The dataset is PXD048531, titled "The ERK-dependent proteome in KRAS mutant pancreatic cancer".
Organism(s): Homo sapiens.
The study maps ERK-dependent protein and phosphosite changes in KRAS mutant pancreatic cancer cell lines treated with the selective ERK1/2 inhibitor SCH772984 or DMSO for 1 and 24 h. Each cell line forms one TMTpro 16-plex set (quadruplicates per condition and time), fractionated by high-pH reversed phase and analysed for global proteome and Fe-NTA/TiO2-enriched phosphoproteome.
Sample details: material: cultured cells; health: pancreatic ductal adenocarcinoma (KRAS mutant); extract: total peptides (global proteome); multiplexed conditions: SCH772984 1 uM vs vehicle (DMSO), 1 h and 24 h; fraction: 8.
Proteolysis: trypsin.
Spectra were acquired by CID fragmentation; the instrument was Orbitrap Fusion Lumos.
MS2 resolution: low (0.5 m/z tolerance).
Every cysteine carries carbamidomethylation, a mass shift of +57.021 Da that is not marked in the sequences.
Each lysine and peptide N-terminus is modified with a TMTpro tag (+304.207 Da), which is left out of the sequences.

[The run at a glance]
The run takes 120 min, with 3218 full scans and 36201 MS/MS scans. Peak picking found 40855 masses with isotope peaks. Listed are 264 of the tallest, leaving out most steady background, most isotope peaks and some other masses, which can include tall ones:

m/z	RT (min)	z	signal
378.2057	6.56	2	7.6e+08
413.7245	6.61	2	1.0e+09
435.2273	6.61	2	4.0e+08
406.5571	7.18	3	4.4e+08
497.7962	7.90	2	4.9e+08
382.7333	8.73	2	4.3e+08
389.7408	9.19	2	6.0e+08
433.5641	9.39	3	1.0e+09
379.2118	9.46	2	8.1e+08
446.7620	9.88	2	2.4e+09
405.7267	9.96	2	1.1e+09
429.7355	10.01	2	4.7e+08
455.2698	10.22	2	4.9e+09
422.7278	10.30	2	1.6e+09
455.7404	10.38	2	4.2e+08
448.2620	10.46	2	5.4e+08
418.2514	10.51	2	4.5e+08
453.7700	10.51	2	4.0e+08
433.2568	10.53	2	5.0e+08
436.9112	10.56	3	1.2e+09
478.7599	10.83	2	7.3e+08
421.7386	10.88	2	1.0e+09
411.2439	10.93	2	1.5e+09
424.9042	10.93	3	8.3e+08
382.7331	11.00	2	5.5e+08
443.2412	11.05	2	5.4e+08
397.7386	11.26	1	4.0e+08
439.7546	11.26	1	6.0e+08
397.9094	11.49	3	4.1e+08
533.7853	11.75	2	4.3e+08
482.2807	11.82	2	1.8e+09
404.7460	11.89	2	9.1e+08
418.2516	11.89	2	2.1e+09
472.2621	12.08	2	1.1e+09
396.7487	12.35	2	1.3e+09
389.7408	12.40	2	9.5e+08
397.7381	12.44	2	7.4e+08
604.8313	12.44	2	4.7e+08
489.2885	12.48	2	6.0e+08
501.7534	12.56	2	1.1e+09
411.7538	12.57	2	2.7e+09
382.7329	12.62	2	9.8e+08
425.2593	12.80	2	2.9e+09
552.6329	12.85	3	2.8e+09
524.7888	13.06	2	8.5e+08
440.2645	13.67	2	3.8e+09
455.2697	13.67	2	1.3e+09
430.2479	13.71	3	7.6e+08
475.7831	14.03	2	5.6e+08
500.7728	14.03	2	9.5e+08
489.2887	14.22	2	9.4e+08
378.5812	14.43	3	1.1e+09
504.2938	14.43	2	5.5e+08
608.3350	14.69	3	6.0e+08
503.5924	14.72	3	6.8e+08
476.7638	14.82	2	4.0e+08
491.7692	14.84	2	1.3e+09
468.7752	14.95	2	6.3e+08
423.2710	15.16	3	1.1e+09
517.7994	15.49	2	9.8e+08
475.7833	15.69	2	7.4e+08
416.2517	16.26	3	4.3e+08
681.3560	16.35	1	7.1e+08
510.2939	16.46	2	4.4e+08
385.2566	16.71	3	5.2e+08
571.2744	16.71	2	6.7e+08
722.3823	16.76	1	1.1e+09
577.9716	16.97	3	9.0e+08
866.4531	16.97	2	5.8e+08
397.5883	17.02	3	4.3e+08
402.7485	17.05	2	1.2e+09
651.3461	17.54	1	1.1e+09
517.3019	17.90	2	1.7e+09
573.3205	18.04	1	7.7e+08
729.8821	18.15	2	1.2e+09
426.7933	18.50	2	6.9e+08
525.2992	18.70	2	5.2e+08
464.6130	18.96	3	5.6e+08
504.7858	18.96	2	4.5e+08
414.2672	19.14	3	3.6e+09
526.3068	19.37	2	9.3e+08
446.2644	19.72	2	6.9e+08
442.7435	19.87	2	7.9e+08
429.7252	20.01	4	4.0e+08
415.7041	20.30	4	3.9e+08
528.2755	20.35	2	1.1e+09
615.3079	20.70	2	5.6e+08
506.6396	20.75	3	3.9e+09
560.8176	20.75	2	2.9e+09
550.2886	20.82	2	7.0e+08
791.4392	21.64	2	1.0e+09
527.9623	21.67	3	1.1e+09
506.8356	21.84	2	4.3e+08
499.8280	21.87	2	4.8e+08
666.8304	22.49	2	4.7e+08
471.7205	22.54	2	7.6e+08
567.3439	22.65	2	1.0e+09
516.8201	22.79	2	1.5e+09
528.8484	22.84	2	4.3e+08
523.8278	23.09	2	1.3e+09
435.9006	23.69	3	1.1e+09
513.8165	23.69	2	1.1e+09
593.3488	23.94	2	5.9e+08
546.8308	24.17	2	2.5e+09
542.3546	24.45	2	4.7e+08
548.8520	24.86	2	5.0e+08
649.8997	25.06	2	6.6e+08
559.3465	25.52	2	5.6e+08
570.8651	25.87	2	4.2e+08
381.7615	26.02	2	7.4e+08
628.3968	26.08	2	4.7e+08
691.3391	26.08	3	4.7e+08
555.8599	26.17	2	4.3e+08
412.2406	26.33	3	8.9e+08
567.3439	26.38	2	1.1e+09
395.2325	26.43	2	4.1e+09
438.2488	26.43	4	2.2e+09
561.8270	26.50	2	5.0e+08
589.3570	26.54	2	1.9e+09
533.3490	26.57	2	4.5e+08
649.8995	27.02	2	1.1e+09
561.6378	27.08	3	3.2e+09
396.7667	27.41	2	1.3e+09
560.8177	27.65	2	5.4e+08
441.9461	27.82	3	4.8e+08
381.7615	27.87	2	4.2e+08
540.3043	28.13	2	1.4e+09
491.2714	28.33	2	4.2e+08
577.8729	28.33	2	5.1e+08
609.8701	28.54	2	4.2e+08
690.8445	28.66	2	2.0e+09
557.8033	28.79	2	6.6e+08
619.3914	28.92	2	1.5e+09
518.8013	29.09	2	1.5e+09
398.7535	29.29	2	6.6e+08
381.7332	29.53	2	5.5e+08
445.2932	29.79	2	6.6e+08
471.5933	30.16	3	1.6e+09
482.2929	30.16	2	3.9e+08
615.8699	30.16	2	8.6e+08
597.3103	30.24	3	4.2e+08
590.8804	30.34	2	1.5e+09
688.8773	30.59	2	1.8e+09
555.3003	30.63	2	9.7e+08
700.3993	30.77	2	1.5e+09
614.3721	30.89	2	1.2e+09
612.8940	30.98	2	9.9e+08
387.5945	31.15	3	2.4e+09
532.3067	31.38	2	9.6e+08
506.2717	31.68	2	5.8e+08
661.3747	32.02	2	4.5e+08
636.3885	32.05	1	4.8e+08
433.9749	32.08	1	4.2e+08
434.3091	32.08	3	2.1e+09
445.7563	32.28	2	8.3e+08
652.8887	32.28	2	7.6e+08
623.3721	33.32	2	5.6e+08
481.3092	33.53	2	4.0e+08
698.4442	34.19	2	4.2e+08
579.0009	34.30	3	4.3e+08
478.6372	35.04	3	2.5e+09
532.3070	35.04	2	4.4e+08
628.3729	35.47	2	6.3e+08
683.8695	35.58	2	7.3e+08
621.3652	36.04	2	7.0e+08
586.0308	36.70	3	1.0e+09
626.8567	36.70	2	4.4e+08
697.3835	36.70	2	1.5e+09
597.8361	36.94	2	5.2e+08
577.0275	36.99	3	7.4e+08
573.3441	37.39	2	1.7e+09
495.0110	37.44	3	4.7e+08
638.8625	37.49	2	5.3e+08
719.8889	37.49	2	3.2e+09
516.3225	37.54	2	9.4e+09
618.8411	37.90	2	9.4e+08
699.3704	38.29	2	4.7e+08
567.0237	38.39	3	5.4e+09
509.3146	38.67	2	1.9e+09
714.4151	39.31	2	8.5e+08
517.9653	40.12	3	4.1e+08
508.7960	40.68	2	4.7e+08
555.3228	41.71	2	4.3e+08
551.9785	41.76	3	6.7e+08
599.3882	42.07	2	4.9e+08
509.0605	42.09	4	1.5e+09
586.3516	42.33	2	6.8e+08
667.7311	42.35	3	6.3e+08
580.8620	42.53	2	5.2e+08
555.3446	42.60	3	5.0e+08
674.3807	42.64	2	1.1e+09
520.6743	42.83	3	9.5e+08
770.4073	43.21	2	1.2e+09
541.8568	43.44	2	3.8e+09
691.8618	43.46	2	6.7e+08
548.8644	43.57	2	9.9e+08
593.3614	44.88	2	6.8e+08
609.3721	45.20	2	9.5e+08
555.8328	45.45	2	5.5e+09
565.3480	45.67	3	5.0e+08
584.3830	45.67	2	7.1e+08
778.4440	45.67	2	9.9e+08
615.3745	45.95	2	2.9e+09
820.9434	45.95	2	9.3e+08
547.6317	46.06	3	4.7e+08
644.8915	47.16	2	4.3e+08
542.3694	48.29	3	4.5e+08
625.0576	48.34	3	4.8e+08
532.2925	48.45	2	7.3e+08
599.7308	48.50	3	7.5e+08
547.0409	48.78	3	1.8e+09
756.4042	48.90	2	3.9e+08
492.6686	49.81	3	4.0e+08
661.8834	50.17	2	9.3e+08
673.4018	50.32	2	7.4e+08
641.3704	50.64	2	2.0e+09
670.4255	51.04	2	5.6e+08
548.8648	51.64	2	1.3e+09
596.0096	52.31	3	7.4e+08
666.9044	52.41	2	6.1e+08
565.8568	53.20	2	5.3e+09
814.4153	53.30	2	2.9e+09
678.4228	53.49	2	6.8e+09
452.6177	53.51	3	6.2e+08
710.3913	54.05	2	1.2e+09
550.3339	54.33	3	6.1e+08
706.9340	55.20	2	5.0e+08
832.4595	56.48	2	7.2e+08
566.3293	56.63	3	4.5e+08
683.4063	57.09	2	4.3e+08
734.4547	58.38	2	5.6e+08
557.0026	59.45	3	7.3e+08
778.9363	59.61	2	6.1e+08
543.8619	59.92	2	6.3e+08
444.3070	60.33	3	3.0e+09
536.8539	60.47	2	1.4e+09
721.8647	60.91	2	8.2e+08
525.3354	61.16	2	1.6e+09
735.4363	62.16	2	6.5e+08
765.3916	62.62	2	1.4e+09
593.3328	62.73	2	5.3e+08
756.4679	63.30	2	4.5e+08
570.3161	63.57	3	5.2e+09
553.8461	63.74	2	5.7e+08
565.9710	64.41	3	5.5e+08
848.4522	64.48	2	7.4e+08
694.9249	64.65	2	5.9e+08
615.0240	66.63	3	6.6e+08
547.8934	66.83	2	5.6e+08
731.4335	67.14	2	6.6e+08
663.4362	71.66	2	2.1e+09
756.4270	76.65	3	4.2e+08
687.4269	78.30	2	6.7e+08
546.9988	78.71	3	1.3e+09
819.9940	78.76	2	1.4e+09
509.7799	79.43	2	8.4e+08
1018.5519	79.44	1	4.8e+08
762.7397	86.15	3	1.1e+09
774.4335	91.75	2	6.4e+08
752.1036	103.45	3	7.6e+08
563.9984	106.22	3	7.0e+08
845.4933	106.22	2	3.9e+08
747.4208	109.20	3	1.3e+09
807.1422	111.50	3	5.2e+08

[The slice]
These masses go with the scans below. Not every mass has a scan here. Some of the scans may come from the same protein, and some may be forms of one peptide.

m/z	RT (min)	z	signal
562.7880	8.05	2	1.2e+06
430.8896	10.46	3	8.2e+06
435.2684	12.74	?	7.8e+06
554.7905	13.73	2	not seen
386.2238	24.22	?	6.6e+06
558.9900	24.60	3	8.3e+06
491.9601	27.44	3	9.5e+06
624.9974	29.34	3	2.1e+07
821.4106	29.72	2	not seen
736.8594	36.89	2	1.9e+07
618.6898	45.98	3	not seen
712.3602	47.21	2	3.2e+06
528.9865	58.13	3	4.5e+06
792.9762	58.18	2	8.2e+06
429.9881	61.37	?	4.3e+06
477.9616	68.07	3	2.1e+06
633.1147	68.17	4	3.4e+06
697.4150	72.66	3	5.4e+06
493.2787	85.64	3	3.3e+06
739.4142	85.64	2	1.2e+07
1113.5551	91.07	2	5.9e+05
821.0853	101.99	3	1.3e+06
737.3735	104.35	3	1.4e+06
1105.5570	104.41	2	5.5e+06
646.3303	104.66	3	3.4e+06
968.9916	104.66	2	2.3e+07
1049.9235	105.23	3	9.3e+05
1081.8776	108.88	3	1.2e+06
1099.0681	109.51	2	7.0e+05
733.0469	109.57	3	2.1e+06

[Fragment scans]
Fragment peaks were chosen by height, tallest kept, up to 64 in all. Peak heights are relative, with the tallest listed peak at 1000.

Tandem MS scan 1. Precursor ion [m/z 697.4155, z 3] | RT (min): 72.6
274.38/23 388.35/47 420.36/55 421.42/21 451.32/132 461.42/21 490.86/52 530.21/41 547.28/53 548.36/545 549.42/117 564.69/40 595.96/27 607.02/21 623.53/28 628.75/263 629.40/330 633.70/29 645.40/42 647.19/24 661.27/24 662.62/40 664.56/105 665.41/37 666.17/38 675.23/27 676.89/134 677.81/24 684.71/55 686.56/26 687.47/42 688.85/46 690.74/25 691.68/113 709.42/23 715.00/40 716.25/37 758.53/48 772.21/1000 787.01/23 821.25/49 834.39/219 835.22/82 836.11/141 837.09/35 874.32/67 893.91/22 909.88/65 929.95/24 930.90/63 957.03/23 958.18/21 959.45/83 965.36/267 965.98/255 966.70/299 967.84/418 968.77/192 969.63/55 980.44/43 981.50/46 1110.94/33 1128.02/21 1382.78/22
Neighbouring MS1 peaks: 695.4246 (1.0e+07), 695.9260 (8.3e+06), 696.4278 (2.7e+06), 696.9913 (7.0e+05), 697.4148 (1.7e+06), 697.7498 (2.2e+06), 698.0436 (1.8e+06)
Best candidate: DELGDYLKPK (very high)
Marked peaks: b1 at 420.36, b1 isotope at 421.42, y1 at 451.32, y2 at 548.36, y2 isotope at 549.42, y5 2+ at 629.40, y6 2+ at 686.56, prec-H2O 3+ at 691.68, y7 2+ at 715.00, b8 2+ at 772.21, b5 at 834.39, b5 isotope at 835.22, y9 2+ at 836.11

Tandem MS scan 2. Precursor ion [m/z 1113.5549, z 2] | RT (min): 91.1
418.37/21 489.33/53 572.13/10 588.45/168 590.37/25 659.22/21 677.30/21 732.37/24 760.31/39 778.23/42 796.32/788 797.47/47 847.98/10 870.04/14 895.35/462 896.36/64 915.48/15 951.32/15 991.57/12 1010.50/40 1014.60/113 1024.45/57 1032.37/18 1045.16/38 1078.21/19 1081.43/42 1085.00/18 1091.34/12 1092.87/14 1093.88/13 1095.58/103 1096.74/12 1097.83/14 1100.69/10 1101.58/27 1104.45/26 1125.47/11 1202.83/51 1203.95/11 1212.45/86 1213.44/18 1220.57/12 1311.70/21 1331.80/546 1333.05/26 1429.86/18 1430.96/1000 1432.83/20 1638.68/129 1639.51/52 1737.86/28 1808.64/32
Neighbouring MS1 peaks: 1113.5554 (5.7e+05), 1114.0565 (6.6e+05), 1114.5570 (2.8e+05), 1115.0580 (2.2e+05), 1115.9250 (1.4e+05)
Best candidate: LAVPTEVSTEVPEM[Oxidation]DTST (very high)
Marked peaks: b1 at 418.37, b2 at 489.33, b3 at 588.45, y7-H2O at 778.23, y7 at 796.32, y7 isotope at 797.47, y8 at 895.35, y8 isotope at 896.36, b7 at 1014.60, y9 at 1024.45, b8 at 1101.58, b9 at 1202.83, b9 isotope at 1203.95, y11 at 1212.45, y11 isotope at 1213.44, y12 at 1311.70, b10 at 1331.80, b11 at 1430.96, y15 at 1638.68, y15 isotope at 1639.51, y16 at 1737.86

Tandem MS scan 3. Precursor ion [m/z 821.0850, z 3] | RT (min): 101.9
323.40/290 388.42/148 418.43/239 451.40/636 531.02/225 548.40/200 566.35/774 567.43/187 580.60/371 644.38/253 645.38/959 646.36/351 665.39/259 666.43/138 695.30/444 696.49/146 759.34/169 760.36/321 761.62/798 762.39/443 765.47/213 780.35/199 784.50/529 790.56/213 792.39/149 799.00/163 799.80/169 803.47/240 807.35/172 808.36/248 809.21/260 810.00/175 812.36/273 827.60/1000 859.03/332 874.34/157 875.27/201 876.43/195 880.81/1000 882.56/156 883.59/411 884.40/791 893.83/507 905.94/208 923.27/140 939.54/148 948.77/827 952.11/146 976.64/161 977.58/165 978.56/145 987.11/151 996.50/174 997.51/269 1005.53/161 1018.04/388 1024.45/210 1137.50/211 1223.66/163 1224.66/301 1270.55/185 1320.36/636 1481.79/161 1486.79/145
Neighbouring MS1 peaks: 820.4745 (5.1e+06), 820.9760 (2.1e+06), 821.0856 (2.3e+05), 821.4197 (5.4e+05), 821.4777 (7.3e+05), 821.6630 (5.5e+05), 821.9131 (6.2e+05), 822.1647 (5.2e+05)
Best candidate: TSEESWIEQQMLEDK (high)
Marked peaks: y1 at 451.40, y2-H2O at 548.40, y2 at 566.35, y2 isotope at 567.43, y3 at 695.30, y3 isotope at 696.49, b10 2+ at 761.62, y4-H2O at 790.56, y10-H2O 2+ at 803.47, y4 at 808.36, y10 2+ at 812.36, b11 2+ at 827.60, b12 2+ at 884.40, y5 at 939.54, b13 2+ at 948.77, a6 at 996.50, b6 at 1024.45, b7 at 1137.50

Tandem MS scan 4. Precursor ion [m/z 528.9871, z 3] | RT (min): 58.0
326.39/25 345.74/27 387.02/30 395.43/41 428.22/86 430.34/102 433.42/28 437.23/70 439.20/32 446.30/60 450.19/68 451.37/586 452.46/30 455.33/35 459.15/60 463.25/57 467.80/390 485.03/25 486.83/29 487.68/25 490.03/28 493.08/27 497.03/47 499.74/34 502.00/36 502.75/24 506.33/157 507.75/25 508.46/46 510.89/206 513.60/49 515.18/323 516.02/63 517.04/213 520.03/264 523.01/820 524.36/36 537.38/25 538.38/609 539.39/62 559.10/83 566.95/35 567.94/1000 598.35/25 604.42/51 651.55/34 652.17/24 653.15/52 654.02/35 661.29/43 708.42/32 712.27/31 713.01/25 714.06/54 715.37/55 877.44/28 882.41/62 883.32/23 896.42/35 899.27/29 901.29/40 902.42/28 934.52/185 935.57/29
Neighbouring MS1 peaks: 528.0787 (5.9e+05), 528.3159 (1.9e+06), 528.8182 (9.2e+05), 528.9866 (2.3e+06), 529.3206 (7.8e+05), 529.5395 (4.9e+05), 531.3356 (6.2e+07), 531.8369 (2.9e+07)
Best candidate: SLVGSEGLSK (very high)
Marked peaks: b6-H2O 2+ at 430.34, y1 at 451.37, y1 isotope at 452.46, b7 2+ at 467.80, b8-H2O 2+ at 515.18, prec-H2O 3+ at 523.01, y2 at 538.38, y2 isotope at 539.39, b9-H2O 2+ at 559.10, b9 2+ at 567.94, b3 at 604.42, y3 at 651.55, y4 at 708.42, b6 at 877.44, b7 at 934.52, b7 isotope at 935.57

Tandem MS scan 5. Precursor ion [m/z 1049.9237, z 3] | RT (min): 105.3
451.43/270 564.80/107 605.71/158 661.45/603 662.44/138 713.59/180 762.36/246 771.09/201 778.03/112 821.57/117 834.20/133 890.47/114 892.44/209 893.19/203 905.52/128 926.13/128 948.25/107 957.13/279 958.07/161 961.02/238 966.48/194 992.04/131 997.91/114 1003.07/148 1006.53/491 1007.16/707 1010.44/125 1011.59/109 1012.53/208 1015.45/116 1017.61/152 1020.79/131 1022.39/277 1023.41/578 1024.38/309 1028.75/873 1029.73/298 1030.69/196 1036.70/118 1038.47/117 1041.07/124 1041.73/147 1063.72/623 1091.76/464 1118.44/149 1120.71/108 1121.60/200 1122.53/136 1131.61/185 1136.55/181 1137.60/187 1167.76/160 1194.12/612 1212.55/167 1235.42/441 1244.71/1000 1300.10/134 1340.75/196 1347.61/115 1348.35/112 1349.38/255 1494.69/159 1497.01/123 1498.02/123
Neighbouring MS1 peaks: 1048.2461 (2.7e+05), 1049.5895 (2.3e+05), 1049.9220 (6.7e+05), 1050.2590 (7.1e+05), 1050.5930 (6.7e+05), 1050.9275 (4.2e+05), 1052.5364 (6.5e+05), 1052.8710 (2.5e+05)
Best candidate: RPNVVLLLTDDQDEVLGGM[Oxidation]TPLK (very high)
Marked peaks: y1 at 451.43, y3 at 661.45, y3 isotope at 662.44, b10 2+ at 713.59, y4 at 762.36, b11 2+ at 771.09, b13 2+ or y5-NH3 at 892.44, b14 2+ at 957.13, y6 at 966.48, b15 2+ at 1006.53, y7 at 1023.41, y7 isotope at 1024.38, b17 2+ at 1091.76, y8-H2O at 1118.44, y8 at 1136.55, b19 2+ at 1194.12, y9 at 1235.42, y10-NH3 at 1347.61, b22 2+ at 1349.38

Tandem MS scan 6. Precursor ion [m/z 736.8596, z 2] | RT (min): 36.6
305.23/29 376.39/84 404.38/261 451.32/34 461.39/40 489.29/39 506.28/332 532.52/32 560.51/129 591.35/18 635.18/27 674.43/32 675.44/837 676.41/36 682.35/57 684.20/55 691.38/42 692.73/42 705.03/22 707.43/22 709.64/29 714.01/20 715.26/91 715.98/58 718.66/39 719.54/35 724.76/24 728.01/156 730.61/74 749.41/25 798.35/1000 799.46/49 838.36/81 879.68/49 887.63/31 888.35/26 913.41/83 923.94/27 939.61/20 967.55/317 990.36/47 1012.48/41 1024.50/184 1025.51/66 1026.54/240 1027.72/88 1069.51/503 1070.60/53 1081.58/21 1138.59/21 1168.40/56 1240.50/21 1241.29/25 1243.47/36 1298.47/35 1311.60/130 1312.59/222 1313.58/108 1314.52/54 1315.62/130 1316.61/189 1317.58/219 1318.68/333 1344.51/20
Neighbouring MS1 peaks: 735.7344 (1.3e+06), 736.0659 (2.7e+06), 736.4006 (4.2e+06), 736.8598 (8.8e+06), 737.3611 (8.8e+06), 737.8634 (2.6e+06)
Best candidate: VGVDYEGGGCR (very high)
Marked peaks: a1 at 376.39, b1 at 404.38, b2 at 461.39, y5-NH3 at 489.29, y5 at 506.28, a3 at 532.52, b3 at 560.51, b4 at 675.44, b4 isotope at 676.41, prec-H2O 2+ at 728.01, y7 at 798.35, y7 isotope at 799.46, y8 at 913.41, a6 at 939.61, b6 at 967.55, y9 at 1012.48, b7 at 1024.50, b7 isotope at 1025.51, y10 at 1069.51, y10 isotope at 1070.60, b8 at 1081.58, b9 at 1138.59

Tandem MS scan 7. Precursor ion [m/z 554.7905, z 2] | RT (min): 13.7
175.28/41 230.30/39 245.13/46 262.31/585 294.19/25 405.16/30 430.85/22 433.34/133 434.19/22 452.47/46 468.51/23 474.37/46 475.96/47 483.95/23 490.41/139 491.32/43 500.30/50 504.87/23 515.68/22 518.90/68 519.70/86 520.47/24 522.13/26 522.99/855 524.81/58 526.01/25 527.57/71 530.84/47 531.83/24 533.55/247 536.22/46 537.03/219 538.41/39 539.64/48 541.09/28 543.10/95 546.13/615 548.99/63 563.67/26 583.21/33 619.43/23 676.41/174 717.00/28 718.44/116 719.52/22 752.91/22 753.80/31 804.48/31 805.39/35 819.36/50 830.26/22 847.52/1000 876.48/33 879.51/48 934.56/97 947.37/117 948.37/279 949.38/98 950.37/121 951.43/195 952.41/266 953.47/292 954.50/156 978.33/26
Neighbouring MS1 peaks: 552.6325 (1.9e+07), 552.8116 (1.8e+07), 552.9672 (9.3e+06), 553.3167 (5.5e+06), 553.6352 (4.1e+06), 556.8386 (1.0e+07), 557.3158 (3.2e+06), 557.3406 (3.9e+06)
Best candidate: QGPMESR (very high)
Marked peaks: y1 at 175.28, y2 at 262.31, b1 at 433.34, b1 isotope at 434.19, b2 at 490.41, b2 isotope at 491.32, prec-H2O 2+ at 546.13, y5 at 619.43, y6 at 676.41, b4 at 718.44, b4 isotope at 719.52, b5 at 847.52, b6 at 934.56

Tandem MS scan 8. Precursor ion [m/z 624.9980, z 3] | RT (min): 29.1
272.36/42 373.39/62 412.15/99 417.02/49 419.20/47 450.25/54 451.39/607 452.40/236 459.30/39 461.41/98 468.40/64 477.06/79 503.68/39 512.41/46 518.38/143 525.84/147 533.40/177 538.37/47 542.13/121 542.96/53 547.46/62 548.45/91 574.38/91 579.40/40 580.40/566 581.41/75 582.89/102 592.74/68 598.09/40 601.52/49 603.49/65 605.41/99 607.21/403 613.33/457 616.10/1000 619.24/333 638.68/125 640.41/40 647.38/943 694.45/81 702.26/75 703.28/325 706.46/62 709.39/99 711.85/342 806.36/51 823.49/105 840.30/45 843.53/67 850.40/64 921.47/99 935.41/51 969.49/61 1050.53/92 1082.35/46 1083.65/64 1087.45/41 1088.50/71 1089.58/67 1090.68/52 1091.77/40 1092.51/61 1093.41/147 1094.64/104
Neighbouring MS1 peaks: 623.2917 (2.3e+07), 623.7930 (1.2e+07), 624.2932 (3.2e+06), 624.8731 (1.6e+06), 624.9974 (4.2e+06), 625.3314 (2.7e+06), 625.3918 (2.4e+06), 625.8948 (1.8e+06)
Best candidate: NVSTGSAENEEK (very high)
Marked peaks: b1 at 419.20, y1 at 451.39, y1 isotope at 452.40, b7 2+ at 461.41, y6 2+ at 512.41, b2 at 518.38, b8 2+ at 525.84, y2 at 580.40, y2 isotope at 581.41, b9 2+ at 582.89, b3 at 605.41, prec-H2O 3+ at 619.24, b10 2+ at 647.38, b4 at 706.46, y3 at 709.39, b11 2+ at 711.85, y4 at 823.49, b6 at 850.40, b7 at 921.47, b8 at 1050.53

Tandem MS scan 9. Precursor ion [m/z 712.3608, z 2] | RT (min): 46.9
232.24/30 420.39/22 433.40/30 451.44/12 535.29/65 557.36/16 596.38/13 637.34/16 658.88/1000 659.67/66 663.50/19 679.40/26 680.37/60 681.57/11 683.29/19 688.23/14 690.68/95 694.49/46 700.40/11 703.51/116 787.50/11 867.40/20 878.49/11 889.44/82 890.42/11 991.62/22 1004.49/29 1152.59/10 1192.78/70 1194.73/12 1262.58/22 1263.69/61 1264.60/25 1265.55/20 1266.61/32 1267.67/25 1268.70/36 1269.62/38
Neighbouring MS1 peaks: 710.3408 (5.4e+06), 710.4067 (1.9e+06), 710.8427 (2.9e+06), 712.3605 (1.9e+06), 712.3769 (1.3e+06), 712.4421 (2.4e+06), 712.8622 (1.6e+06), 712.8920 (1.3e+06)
Best candidate: DDGVSWSTPR (high)
Marked peaks: b1 at 420.39, b2 at 535.29, prec-H2O 2+ at 703.51, y8 at 889.44, y8 isotope at 890.42, y9 at 1004.49, b8 at 1152.59

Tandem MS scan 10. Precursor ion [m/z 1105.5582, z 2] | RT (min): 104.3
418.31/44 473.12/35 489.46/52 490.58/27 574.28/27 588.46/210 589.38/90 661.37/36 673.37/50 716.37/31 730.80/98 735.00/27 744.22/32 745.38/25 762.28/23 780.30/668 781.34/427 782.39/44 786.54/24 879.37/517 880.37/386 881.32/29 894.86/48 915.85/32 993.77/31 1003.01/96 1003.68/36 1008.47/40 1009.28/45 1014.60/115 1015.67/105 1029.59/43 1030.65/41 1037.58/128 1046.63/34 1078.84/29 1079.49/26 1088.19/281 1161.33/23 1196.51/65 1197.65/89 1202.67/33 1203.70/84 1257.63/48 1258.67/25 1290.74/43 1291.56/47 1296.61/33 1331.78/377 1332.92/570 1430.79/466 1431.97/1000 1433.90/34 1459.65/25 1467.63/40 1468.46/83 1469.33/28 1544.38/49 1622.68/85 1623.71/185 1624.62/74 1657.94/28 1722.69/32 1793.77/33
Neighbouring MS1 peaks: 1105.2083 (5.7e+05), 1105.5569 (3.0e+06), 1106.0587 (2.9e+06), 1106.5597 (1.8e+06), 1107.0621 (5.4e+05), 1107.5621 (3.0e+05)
Against scan 2, the neutral mass is about 15.99 Da lighter. Recurring here: scan 2's b1, b2, b3, b7, b9, b10 and b11. Moved by the same mass: that scan's y7 to 780.30, y8 to 879.37, y9 to 1008.47, y11 to 1196.51, y15 to 1622.68.
Best candidate: LAVPTEVSTEVPEMDTST (very high)
Marked peaks: b1 at 418.31, b2 at 489.46, b3 at 588.46, b3 isotope at 589.38, y7-H2O at 762.28, y7 at 780.30, y7 isotope at 781.34, b5 at 786.54, y8 at 879.37, y9 at 1008.47, b7 at 1014.60, y11 at 1196.51, b9 at 1202.67, b10 at 1331.78, b11 at 1430.79, y15 at 1622.68

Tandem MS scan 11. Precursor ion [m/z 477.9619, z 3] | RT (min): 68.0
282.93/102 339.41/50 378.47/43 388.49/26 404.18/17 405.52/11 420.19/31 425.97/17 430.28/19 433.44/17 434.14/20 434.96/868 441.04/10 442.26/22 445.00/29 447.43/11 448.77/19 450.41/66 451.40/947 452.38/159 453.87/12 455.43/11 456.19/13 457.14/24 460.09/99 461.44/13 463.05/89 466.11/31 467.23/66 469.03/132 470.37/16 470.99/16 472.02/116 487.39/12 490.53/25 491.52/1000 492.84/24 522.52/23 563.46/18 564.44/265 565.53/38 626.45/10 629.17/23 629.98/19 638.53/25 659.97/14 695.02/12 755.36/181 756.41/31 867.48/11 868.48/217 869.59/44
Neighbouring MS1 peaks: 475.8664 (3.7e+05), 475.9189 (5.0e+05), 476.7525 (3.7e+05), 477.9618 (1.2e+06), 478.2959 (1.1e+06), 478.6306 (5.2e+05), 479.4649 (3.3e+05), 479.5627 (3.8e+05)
Best candidate: FISSELK (moderate) or SYAELIK (very low)
Marked peaks (top candidate): y2 2+ at 282.93, b5 2+ at 434.96, y1 at 451.40, prec-H2O 3+ at 472.02, b6 2+ at 491.52, y2 at 564.44, b5 at 868.48, b5 isotope at 869.59

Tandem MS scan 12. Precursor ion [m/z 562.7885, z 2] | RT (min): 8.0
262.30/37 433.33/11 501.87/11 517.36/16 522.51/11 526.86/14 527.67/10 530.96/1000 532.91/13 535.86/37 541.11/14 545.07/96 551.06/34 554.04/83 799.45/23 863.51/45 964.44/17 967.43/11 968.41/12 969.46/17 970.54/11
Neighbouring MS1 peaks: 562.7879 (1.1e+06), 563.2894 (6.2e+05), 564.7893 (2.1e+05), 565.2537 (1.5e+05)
Best candidate: QGPM[Oxidation]ESR (high)
Marked peaks: y2 at 262.30, prec-H2O 2+ at 554.04, b5 at 863.51

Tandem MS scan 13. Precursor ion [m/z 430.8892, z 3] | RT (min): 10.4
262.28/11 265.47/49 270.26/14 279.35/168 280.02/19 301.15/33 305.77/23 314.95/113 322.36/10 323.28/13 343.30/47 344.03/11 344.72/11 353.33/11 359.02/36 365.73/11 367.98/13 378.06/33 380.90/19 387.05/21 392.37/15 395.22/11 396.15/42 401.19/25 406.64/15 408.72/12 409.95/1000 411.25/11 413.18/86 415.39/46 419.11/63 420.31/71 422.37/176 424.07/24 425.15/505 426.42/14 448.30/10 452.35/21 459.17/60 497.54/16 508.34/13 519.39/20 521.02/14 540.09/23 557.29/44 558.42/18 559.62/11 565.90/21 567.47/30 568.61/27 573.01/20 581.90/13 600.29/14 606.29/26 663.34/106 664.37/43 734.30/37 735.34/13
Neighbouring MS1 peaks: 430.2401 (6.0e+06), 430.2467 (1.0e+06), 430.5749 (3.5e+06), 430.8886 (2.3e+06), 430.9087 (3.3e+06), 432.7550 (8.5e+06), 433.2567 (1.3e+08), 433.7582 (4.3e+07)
Best candidate: DHAGSACLR (very high)
Marked peaks: b2 2+ at 279.35, b3 2+ at 314.95, b4 2+ at 343.30, b6-H2O 2+ at 413.18, b1 at 420.31, b6 2+ at 422.37, prec-H2O 3+ at 425.15, y4 at 519.39, b2 at 557.29, b2 isotope at 558.42, y5 at 606.29, y6 at 663.34, y6 isotope at 664.37, y7 at 734.30, y7 isotope at 735.34

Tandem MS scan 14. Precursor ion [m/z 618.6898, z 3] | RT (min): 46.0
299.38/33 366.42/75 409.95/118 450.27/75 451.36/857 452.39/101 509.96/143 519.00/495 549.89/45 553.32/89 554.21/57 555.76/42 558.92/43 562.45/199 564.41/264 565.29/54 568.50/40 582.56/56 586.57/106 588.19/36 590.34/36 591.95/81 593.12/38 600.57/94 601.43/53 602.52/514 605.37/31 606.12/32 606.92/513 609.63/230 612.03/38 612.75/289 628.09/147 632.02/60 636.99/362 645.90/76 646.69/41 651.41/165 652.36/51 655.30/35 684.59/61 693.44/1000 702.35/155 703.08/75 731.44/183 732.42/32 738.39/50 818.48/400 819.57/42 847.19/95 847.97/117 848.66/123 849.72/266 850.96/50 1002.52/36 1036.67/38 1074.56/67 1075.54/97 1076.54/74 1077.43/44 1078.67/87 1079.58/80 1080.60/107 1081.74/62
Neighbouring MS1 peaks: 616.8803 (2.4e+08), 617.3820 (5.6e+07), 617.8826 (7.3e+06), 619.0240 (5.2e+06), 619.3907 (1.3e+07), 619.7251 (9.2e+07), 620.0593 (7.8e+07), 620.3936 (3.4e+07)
Best candidate: ANQISPSNSSLK (very high)
Marked peaks: b5 2+ at 409.95, y1 at 451.36, y1 isotope at 452.39, y7-H2O 2+ at 509.96, y7 2+ at 519.00, b8-H2O 2+ at 549.89, y8-H2O 2+ at 553.32, b8 2+ at 558.92, y8 2+ at 562.45, y2 at 564.41, y2 isotope at 565.29, a3 at 590.34, b9 2+ at 602.52, prec-H2O 3+ at 612.75, b10-H2O 2+ at 636.99, b10 2+ at 645.90, y3 at 651.41, y3 isotope at 652.36, b11-H2O 2+ at 693.44, b11 2+ at 702.35, b4 at 731.44, b4 isotope at 732.42, y4 at 738.39, b5 at 818.48, b5 isotope at 819.57, b7 at 1002.52, y7 at 1036.67

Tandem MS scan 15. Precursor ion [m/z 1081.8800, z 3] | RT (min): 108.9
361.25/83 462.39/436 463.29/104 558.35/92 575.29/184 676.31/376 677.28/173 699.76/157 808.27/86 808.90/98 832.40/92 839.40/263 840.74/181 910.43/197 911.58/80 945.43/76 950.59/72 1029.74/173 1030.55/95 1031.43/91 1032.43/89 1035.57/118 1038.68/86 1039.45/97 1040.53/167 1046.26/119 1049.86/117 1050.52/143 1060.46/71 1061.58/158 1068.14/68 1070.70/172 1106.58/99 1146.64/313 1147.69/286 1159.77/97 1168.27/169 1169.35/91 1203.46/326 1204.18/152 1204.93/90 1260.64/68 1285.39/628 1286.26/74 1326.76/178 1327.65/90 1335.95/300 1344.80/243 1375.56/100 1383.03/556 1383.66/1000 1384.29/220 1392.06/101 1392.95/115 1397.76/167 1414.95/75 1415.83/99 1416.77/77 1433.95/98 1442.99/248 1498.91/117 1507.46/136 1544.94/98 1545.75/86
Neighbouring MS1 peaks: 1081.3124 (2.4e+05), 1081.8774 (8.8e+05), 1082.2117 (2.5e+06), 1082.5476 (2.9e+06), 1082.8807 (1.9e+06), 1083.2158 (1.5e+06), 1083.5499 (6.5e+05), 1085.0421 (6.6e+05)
Best candidate: PVIFALSNPTAQAECTAEEAYTLTEGR (very high)
Marked peaks: y3 at 361.25, y4 at 462.39, y4 isotope at 463.29, y5 at 575.29, y6 at 676.31, y6 isotope at 677.28, b13 2+ at 808.27, b5 at 832.40, y7 at 839.40, y8 at 910.43, y8 isotope at 911.58, b6 at 945.43, y17 2+ at 950.59, b17-H2O 2+ at 1029.74, b17 2+ at 1038.68, y9 at 1039.45, y19-H2O 2+ at 1040.53, y19 2+ at 1049.86, y20 2+ at 1106.58, b8 at 1146.64, b8 isotope at 1147.69, b20 2+ at 1203.46, b10-H2O at 1326.76, b10-H2O isotope at 1327.65, b10 at 1344.80, b23-H2O 2+ at 1383.03, b11-H2O at 1397.76, b11 at 1415.83, b11 isotope at 1416.77

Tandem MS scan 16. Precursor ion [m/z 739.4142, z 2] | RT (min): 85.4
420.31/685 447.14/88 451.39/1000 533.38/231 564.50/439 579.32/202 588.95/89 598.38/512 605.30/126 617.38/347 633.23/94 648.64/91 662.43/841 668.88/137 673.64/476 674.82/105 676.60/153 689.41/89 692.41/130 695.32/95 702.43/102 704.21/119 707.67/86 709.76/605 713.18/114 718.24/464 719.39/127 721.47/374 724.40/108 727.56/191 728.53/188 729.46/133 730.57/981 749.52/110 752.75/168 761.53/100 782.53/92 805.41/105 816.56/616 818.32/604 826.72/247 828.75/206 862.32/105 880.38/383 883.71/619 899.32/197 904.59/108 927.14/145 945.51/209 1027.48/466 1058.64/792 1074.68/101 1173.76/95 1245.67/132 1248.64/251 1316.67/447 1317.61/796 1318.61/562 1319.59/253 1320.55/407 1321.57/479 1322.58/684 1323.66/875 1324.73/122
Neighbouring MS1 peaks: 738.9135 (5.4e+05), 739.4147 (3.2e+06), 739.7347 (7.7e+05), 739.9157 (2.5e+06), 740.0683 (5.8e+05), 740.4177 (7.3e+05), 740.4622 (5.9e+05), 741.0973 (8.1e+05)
Best candidate: DLESMFK (very high)
Marked peaks: b1 at 420.31, y1 at 451.39, b2 at 533.38, y2 at 598.38, b3 at 662.43, y3 at 729.46, prec-H2O 2+ at 730.57, b4 at 749.52, y4 at 816.56, b5 at 880.38, y5 at 945.51, b6 at 1027.48, y6 at 1058.64

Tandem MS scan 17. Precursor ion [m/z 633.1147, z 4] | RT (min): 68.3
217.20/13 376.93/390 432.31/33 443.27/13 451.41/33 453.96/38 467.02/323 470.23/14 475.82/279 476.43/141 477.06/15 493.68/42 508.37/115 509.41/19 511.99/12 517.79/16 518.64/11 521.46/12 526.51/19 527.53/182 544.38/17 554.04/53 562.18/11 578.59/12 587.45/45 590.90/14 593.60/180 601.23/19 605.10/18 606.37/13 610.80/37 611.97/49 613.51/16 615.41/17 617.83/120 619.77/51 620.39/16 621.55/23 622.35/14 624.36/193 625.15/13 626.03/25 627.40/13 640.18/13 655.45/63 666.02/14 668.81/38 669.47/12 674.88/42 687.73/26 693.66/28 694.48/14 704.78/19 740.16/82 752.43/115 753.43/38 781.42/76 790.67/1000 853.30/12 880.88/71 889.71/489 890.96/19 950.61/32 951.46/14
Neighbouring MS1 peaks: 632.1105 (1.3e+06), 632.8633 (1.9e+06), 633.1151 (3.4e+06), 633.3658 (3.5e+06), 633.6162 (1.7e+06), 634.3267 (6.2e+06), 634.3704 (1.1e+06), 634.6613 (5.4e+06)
Best candidate: VKDPTEEATPTPFGK (very high)
Marked peaks: y4 2+ at 376.93, y1 at 451.41, y6 2+ at 475.82, b3 2+ at 476.43, y2 at 508.37, y2 isotope at 509.41, y9-NH3 2+ or y9-H2O 2+ at 617.83, y3 at 655.45, b8 2+ at 740.16, y4 at 752.43, y4 isotope at 753.43, b9 2+ at 790.67, b11 2+ at 889.71, y6 at 950.61, y6 isotope at 951.46

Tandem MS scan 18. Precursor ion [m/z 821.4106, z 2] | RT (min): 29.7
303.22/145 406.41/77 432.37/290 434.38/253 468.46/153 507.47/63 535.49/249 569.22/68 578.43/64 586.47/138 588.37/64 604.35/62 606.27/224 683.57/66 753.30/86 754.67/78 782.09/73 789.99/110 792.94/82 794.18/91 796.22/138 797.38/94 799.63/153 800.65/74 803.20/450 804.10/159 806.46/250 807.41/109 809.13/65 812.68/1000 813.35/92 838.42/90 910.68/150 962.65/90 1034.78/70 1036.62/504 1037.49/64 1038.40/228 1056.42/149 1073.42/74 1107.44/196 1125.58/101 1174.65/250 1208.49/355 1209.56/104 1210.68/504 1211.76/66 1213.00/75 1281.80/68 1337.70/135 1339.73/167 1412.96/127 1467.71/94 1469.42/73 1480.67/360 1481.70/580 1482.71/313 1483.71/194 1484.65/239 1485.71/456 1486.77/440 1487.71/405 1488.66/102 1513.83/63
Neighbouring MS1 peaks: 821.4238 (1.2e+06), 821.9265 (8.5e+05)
Best candidate: YTNNLQGDEQR (very high)
Marked peaks: y2 at 303.22, y3 at 432.37, b1 at 468.46, y5 at 604.35, b3 at 683.57, prec-H2O 2+ at 812.68, b5 at 910.68, y10 at 1174.65, b8 at 1210.68, b8 isotope at 1211.76, b9 at 1339.73, b10 at 1467.71

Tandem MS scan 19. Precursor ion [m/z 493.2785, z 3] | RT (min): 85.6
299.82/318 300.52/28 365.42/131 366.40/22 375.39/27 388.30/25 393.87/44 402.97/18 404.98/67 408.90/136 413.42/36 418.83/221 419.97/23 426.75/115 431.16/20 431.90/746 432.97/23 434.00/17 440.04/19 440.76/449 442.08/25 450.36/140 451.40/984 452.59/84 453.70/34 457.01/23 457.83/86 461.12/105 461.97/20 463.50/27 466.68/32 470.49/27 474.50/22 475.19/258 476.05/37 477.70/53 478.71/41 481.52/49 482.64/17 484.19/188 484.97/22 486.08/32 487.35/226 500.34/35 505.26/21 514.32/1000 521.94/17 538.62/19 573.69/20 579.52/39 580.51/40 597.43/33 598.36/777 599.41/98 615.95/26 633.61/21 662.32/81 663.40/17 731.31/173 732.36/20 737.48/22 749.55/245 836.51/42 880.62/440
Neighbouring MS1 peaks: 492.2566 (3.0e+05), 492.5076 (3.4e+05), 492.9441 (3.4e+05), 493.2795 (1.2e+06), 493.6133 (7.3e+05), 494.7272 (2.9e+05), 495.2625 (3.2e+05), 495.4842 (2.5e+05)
Same neutral mass as scan 16, at another charge and at about the same time. Recurring here: scan 16's b3, b4, b5, y1 and y2.
Best candidate: DLESMFK (high)
Marked peaks: y2 2+ at 299.82, y3 2+ at 365.42, y4 2+ at 408.90, b5-H2O 2+ at 431.90, b5 2+ at 440.76, y1 at 451.40, y1 isotope at 452.59, prec-H2O 3+ at 487.35, b6 2+ at 514.32, y2 at 598.36, y2 isotope at 599.41, b3 at 662.32, b3 isotope at 663.40, b4 at 749.55, b5 at 880.62

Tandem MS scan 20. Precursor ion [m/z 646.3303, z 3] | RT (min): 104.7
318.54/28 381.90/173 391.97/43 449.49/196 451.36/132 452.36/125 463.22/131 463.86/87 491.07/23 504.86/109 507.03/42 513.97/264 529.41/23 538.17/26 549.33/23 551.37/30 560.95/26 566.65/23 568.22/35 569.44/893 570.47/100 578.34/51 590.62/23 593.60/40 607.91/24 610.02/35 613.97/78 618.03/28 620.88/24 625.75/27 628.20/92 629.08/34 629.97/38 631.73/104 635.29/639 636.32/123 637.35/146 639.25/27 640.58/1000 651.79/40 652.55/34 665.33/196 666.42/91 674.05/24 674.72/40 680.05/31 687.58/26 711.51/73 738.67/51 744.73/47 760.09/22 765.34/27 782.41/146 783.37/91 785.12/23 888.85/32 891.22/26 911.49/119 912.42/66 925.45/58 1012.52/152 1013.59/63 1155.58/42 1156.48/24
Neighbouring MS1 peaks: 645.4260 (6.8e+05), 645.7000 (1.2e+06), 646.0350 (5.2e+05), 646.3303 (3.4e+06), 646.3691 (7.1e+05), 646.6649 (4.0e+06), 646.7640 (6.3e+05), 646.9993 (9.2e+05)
Best candidate: VFNPYTEFPEFSR (very high)
Marked peaks: b4 2+ at 381.90, b6-H2O 2+ at 504.86, b6 2+ at 513.97, b2 at 551.37, b7-H2O 2+ at 569.44, b7 2+ at 578.34, y5 at 635.29, y5 isotope at 636.32, prec-H2O 3+ at 640.58, b3 at 665.33, b3 isotope at 666.42, y6 at 782.41, y6 isotope at 783.37, y7 at 911.49, y7 isotope at 912.42, b5 at 925.45, y8 at 1012.52, y8 isotope at 1013.59, b7 at 1155.58, b7 isotope at 1156.48

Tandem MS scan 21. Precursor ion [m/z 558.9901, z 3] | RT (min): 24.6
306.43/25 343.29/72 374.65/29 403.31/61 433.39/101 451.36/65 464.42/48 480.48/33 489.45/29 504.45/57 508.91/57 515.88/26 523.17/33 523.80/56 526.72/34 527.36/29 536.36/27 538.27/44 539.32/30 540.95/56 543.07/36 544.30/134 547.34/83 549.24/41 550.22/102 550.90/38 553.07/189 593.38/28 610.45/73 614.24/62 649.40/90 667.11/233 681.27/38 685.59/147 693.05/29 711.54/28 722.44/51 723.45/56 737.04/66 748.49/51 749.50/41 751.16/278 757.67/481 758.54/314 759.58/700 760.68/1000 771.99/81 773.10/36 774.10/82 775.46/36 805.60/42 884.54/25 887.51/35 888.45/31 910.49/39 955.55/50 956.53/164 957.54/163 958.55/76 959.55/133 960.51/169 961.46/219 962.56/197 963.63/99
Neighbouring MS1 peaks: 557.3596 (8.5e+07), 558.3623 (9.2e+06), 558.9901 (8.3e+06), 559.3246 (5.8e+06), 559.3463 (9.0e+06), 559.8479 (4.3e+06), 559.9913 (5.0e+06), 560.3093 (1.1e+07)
Best candidate: GSSLVGATAQRPAR (very high)
Marked peaks: y3 at 343.29, y9 2+ at 464.42, b3 at 536.36, prec-H2O 3+ at 553.07, b4 at 649.40, b11 2+ at 667.11, b5 at 748.49, b13 2+ at 751.16, b6 at 805.60, b8-H2O at 959.55

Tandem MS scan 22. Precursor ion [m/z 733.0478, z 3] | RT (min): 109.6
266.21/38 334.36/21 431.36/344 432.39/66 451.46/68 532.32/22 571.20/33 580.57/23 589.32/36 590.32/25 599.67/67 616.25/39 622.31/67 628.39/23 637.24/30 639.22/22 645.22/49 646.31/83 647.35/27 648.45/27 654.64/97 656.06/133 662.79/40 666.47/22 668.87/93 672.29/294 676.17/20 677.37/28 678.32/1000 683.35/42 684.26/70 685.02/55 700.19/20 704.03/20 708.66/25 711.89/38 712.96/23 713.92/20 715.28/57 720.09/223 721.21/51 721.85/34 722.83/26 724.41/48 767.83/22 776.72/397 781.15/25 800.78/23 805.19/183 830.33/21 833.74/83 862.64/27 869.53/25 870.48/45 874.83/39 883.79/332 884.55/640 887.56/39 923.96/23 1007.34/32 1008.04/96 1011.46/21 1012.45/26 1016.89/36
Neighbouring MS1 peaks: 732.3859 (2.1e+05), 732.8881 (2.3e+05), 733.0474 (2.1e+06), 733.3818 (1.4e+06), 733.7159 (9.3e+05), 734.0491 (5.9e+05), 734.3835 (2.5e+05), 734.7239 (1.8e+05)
Best candidate: FGQAATMEGIGAIGGTPPAF (high)
Marked peaks: y4 at 431.36, y4 isotope at 432.39, y5 at 532.32, y6 at 589.32, b3 at 637.24, y7 at 646.31, y7 isotope at 647.35, b10 2+ at 656.06, b12 2+ at 720.09, b13 2+ at 776.72, b14 2+ at 805.19, y9 at 830.33, b15 2+ at 833.74, b16 2+ at 883.79, y10 at 887.56, b7 at 1011.46

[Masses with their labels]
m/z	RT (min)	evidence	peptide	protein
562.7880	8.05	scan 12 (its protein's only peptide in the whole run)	QGPM[Oxidation]ESR	OSBPL10 (rests on one peptide)
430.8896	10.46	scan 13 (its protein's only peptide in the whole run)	DHAGSACLR	POLR3A (rests on one peptide)
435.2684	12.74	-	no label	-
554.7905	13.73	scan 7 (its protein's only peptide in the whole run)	QGPMESR	OSBPL10 (rests on one peptide)
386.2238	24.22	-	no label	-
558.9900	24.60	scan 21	GSSLVGATAQRPAR	SOWAHC
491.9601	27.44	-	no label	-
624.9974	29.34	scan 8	NVSTGSAENEEK	SPAG9
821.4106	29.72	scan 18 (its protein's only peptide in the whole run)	YTNNLQGDEQR	TOP3A (rests on one peptide)
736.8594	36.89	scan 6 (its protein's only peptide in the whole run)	VGVDYEGGGCR	PLOD1 (rests on one peptide)
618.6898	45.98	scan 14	ANQISPSNSSLK	BCL9L
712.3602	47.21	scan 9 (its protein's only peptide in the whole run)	DDGVSWSTPR	NEU1 (rests on one peptide)
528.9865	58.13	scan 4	SLVGSEGLSK	BCL9L
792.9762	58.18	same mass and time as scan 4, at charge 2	SLVGSEGLSK	BCL9L
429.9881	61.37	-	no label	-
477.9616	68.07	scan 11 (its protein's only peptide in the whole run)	FISSELK (uncertain)	STMN2, if the peptide is right (rests on one peptide)
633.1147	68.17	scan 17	VKDPTEEATPTPFGK	RAB3GAP2
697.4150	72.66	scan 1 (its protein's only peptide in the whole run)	DELGDYLKPK	MRPL46 (rests on one peptide)
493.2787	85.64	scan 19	DLESMFK	EFHD1
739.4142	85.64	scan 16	DLESMFK	EFHD1
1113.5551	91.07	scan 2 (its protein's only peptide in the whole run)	LAVPTEVSTEVPEM[Oxidation]DTST	ZNF593 (rests on one peptide)
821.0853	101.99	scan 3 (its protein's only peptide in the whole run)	TSEESWIEQQMLEDK	OTUD5 (rests on one peptide)
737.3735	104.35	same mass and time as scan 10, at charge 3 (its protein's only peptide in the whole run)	LAVPTEVSTEVPEMDTST	ZNF593 (rests on one peptide)
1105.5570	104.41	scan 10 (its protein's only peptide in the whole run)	LAVPTEVSTEVPEMDTST	ZNF593 (rests on one peptide)
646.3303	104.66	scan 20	VFNPYTEFPEFSR	EFHD1
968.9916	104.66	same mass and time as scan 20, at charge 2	VFNPYTEFPEFSR	EFHD1
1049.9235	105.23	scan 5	RPNVVLLLTDDQDEVLGGM[Oxidation]TPLK	GNS
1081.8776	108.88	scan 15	PVIFALSNPTAQAECTAEEAYTLTEGR	ME2
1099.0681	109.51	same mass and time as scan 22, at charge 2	FGQAATMEGIGAIGGTPPAF	NONO
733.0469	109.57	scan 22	FGQAATMEGIGAIGGTPPAF	NONO

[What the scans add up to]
- Scans 4 and 14: 2 peptides of B-cell CLL/lymphoma 9-like protein (BCL9L, Q86UU0). These scans cover residues 84-95 and 392-401 of its 1499 residues.
- Scans 16, 19 and 20: 2 peptides of EF-hand domain-containing protein D1 (EFHD1, Q9BUP0). These scans cover residues 77-89 and 94-100 of its 239 residues.